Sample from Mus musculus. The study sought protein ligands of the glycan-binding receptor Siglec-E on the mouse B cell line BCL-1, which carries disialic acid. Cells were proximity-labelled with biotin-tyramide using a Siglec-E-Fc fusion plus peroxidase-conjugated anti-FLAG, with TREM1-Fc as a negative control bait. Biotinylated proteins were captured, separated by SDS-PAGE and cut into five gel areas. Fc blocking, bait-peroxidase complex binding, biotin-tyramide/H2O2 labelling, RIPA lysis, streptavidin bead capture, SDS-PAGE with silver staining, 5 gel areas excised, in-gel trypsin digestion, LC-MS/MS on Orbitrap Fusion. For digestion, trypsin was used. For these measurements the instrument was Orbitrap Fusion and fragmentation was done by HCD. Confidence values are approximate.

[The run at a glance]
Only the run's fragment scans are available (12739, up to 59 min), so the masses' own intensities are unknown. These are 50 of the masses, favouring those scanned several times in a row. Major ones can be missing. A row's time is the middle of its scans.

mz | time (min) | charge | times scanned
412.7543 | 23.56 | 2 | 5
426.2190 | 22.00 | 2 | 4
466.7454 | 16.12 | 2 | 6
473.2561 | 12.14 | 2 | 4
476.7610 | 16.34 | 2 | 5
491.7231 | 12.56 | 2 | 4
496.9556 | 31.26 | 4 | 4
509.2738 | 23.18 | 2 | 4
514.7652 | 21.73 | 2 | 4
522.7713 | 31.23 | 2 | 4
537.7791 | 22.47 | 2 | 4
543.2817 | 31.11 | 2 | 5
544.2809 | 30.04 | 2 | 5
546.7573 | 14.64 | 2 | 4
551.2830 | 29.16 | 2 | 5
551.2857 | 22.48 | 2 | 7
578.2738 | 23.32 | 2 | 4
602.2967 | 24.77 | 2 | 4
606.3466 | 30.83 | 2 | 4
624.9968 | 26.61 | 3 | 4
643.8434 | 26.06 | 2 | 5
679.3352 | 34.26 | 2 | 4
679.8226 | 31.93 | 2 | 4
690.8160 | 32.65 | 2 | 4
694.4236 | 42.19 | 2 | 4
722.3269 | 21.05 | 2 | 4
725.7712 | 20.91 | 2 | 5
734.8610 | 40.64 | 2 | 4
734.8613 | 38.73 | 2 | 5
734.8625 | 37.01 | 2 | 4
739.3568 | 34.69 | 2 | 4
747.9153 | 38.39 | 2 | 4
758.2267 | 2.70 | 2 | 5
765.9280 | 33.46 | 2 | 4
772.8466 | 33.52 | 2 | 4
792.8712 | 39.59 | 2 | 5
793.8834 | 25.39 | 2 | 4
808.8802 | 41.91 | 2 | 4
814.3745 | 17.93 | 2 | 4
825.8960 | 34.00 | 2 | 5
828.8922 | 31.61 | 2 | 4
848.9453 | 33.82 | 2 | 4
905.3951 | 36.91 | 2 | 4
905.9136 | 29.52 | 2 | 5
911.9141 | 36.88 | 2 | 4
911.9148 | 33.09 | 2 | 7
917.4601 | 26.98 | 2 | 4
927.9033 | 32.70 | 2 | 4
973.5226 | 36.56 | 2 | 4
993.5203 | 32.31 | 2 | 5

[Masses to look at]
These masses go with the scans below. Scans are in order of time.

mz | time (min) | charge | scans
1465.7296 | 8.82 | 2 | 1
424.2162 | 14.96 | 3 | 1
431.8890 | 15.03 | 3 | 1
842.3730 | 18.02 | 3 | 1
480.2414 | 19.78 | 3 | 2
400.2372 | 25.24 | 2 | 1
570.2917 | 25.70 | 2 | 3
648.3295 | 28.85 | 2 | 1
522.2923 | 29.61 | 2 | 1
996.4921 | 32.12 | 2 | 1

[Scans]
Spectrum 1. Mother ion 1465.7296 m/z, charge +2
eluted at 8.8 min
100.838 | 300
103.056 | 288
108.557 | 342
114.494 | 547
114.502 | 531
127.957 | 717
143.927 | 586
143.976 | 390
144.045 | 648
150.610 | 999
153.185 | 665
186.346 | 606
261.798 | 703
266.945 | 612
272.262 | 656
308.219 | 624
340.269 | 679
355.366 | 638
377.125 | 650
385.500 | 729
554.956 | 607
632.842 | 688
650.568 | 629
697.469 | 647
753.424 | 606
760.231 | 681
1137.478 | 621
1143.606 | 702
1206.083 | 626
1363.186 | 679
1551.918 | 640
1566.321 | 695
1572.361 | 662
Likeliest peptide: GDC[Carbamidomethyl]SSLPGEPHSAQLLHQAKAQNQDLK picked at isotope +1, low, 45%
Matched peaks: 1137.478 = b11, 1143.606 = y10

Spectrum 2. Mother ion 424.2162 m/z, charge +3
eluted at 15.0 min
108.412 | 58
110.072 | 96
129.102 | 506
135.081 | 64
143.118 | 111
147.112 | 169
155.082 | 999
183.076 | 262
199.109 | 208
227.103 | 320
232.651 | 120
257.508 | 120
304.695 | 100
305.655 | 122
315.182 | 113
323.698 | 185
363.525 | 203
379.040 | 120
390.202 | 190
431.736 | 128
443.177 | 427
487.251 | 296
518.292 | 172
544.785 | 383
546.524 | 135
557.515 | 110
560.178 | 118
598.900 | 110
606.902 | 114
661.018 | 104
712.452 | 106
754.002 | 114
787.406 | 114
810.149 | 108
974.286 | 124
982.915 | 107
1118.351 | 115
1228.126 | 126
Likeliest peptide: [Gln->pyro-Glu]-QAPETDKKNEK, very high, 99%
Matched peaks: 129.102 = y1-18, 147.112 = y1, 155.082 = a2, 183.076 = b2, 199.109 = int PE-28, 227.103 = int PE, 315.182 = y5-17^2, 323.698 = y5^2, 363.525 = y9^3, 390.202 = y3, 431.736 = y7^2, 443.177 = int PETD, 487.251 = y8-18^2, 518.292 = y4, 544.785 = y9^2

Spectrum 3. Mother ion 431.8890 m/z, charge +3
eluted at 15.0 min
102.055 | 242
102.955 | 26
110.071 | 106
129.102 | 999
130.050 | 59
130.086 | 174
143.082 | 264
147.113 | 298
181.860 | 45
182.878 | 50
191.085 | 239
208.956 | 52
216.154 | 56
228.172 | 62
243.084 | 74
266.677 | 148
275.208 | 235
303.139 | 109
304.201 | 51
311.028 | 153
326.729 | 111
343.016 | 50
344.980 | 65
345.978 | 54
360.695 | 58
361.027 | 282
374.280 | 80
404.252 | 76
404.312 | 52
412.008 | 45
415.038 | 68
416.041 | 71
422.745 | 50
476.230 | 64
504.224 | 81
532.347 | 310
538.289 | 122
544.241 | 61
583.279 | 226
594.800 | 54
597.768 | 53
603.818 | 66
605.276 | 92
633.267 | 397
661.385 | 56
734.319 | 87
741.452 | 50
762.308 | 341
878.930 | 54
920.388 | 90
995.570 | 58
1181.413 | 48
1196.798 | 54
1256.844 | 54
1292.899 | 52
Likeliest peptide: SMREEETGVKK, very high, 99%
Matched peaks: 102.055 = Imm-E, 129.102 = y1-18, 130.086 = y1-17, 147.113 = y1, 191.085 = a2, 216.154 = y4^2, 266.677 = y5^2, 275.208 = y2, 374.280 = y3, 476.230 = a4, 504.224 = b4, 532.347 = y5, 538.289 = y9^2, 544.241 = int REEE, 594.800 = y10-18^2, 603.818 = y10^2, 605.276 = a5, 633.267 = b5, 661.385 = y6, 734.319 = a6, 762.308 = b6, 920.388 = b8

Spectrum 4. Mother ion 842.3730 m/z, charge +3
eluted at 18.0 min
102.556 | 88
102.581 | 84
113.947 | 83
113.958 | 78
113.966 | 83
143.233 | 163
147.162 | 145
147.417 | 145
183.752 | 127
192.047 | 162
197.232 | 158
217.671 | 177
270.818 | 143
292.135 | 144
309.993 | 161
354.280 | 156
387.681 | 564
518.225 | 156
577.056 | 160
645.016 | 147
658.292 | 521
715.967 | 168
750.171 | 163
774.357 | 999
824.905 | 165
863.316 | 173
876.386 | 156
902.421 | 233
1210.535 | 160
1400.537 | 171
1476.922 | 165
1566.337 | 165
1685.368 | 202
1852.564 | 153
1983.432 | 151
Likeliest peptide: GDAGPAGP[Oxidation]KGEP[Oxidation]GSP[Oxidation]GENGAP[Oxidation]GQM[Oxidation]GPR, very low, 15%; GDAGP[Oxidation]AGPKGEP[Oxidation]GSP[Oxidation]GENGAP[Oxidation]GQM[Oxidation]GPR, very low, 10%; GDAGPAGP[Oxidation]KGEP[Oxidation]GSP[Oxidation]GENGAP[Oxidation]GQMGP[Oxidation]R, very low, 5%; GDAGP[Oxidation]AGPKGEP[Oxidation]GSP[Oxidation]GENGAP[Oxidation]GQMGP[Oxidation]R, very low, 5%
Too few site-determining ions to place the modification firmly.
Matched peaks, assuming the first: 387.681 = y7^2, 658.292 = y13^2, 774.357 = y7, 876.386 = b20^2, 902.421 = y9, 1210.535 = b14

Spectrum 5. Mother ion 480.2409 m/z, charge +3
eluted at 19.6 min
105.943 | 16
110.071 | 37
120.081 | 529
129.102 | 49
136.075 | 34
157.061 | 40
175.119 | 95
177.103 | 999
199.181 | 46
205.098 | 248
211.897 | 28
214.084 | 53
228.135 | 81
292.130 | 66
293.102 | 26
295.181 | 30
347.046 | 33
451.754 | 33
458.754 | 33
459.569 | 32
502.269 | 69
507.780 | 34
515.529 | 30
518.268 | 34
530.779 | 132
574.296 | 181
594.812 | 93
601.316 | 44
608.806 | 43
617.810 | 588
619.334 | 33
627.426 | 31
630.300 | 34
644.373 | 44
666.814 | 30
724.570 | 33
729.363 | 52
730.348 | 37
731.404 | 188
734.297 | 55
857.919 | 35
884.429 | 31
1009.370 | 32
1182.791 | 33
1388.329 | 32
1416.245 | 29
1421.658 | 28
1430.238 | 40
Likeliest peptide: GFSSGSAVVS[Formyl]GGSRR, very low, 20%; GFSSGSAVVSGGS[Formyl]RR, very low, 20%
Too few site-determining ions to place the modification firmly.
Matched peaks, assuming the first: 120.081 = Imm-F, 175.119 = y1, 177.103 = a2, 205.098 = b2, 292.130 = b3, 458.754 = y9^2, 502.269 = y10^2, 530.779 = y11^2, 574.296 = y12^2, 608.806 = y13-18^2, 617.810 = y13^2, 630.300 = y6-17, 729.363 = y7-17

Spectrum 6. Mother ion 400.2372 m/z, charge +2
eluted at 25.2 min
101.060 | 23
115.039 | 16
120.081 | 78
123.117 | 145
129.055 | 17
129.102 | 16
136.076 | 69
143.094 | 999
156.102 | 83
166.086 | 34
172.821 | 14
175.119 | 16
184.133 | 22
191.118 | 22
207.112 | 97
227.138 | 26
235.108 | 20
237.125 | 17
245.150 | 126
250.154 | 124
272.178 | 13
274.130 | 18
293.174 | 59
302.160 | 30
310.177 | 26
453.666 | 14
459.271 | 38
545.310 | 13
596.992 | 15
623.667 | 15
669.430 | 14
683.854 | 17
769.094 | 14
Likeliest peptide: not identified

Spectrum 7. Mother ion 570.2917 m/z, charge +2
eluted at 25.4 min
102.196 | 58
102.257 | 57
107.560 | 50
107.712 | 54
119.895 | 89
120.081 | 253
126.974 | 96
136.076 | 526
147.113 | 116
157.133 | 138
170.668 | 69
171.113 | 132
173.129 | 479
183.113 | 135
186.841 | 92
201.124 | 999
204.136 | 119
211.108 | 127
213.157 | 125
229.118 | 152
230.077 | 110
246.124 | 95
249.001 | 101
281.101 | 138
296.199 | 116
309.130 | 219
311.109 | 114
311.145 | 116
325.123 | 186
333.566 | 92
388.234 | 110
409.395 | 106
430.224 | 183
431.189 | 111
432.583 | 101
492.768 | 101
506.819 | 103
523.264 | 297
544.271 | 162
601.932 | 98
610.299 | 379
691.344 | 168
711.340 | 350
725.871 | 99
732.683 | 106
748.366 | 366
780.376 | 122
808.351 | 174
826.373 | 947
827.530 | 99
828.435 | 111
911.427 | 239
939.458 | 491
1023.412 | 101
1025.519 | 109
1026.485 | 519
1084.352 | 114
Likeliest peptide: ISIS[Formyl]TSGGSFR, high, 90%
Matched peaks: 120.081 = Imm-F, 173.129 = a2, 183.113 = b2-18, 201.124 = b2, 211.108 = int IS[Formyl]-18, 229.118 = int IS[Formyl], 296.199 = b3-18, 523.264 = y5, 610.299 = y6, 711.340 = y7, 808.351 = y8-18, 826.373 = y8, 939.458 = y9, 1026.485 = y10

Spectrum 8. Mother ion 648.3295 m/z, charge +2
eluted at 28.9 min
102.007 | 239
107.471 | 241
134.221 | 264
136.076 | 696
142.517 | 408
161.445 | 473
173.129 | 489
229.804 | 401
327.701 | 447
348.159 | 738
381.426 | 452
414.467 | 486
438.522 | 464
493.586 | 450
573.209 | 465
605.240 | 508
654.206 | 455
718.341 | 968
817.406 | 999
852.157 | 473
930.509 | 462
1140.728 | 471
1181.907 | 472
Likeliest peptide: no confident match

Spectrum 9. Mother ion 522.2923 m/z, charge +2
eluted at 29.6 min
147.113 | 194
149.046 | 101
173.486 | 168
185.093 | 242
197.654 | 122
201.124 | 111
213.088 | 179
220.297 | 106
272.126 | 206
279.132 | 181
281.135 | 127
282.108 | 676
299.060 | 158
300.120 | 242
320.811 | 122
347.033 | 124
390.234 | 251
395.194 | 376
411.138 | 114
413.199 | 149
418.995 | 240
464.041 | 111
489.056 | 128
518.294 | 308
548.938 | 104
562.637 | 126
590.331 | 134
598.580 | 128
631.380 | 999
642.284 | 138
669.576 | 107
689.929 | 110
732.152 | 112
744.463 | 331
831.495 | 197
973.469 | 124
Likeliest peptide: [Formyl]-SPSLLQSGVK, moderate, 80%; S[Formyl]PSLLQSGVK, very low, 10%
Too few site-determining ions to place the modification firmly.
Matched peaks, assuming the first: 147.113 = y1, 185.093 = a2, 201.124 = int SL, 213.088 = b2, 272.126 = a3, 282.108 = b3-18, 300.120 = b3, 390.234 = y4, 395.194 = b4-18, 518.294 = y5, 631.380 = y6, 744.463 = y7, 831.495 = y8

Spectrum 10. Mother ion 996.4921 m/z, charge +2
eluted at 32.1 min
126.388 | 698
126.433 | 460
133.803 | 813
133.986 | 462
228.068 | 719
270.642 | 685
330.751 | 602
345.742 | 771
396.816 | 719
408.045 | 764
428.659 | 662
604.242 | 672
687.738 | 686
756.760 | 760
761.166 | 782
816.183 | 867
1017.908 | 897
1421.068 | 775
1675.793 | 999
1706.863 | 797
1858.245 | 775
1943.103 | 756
Likeliest peptide: DTVC[Carbamidomethyl]AGVTSAMNMAKGIHK picked at isotope +1, low, 60%
Matched peaks: 604.242 = b6, 1675.793 = y16

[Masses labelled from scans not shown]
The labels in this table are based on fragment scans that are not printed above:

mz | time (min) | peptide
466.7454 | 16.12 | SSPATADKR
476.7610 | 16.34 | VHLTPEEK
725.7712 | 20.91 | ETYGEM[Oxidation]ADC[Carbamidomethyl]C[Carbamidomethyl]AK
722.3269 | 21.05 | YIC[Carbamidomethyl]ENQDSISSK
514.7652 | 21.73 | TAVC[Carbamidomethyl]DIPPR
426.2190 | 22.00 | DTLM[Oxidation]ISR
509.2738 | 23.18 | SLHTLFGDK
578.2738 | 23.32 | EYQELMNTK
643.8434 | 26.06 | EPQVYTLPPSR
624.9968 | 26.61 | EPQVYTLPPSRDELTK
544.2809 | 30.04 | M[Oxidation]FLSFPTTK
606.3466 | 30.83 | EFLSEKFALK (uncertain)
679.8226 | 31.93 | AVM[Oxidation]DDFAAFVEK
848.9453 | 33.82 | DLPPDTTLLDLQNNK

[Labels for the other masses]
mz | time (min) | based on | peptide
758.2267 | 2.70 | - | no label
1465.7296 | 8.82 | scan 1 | GDC[Carbamidomethyl]SSLPGEPHSAQLLHQAKAQNQDLK picked at isotope +1 (only a guess)
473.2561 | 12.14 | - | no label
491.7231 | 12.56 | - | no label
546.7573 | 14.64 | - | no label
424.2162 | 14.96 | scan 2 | [Gln->pyro-Glu]-QAPETDKKNEK
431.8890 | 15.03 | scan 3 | SMREEETGVKK
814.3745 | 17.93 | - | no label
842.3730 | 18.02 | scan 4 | GDAGPAGP[Oxidation]KGEP[Oxidation]GSP[Oxidation]GENGAP[Oxidation]GQM[Oxidation]GPR (only a guess)
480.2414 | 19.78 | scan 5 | GFSSGSAVVS[Formyl]GGSRR (only a guess)
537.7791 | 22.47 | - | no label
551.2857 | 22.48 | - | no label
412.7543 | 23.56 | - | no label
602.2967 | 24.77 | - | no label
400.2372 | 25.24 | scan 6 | no label
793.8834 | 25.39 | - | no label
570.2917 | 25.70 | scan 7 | ISIS[Formyl]TSGGSFR
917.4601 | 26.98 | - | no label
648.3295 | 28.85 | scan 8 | no label
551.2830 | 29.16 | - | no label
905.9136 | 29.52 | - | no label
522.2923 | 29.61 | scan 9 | [Formyl]-SPSLLQSGVK (site uncertain)
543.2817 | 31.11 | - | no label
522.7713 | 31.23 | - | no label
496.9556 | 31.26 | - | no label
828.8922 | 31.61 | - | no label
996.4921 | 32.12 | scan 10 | DTVC[Carbamidomethyl]AGVTSAMNMAKGIHK picked at isotope +1 (uncertain)
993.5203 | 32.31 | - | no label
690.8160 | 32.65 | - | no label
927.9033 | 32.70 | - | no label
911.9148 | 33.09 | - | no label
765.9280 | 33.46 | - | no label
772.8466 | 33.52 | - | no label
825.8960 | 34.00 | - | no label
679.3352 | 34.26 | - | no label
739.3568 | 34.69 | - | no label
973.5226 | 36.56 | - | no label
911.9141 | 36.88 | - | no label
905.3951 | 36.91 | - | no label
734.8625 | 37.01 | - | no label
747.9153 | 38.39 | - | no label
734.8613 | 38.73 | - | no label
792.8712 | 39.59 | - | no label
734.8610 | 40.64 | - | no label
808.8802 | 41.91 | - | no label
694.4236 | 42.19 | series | probably an ethoxylated polymer, one of a series 44.026 Da apart in neutral mass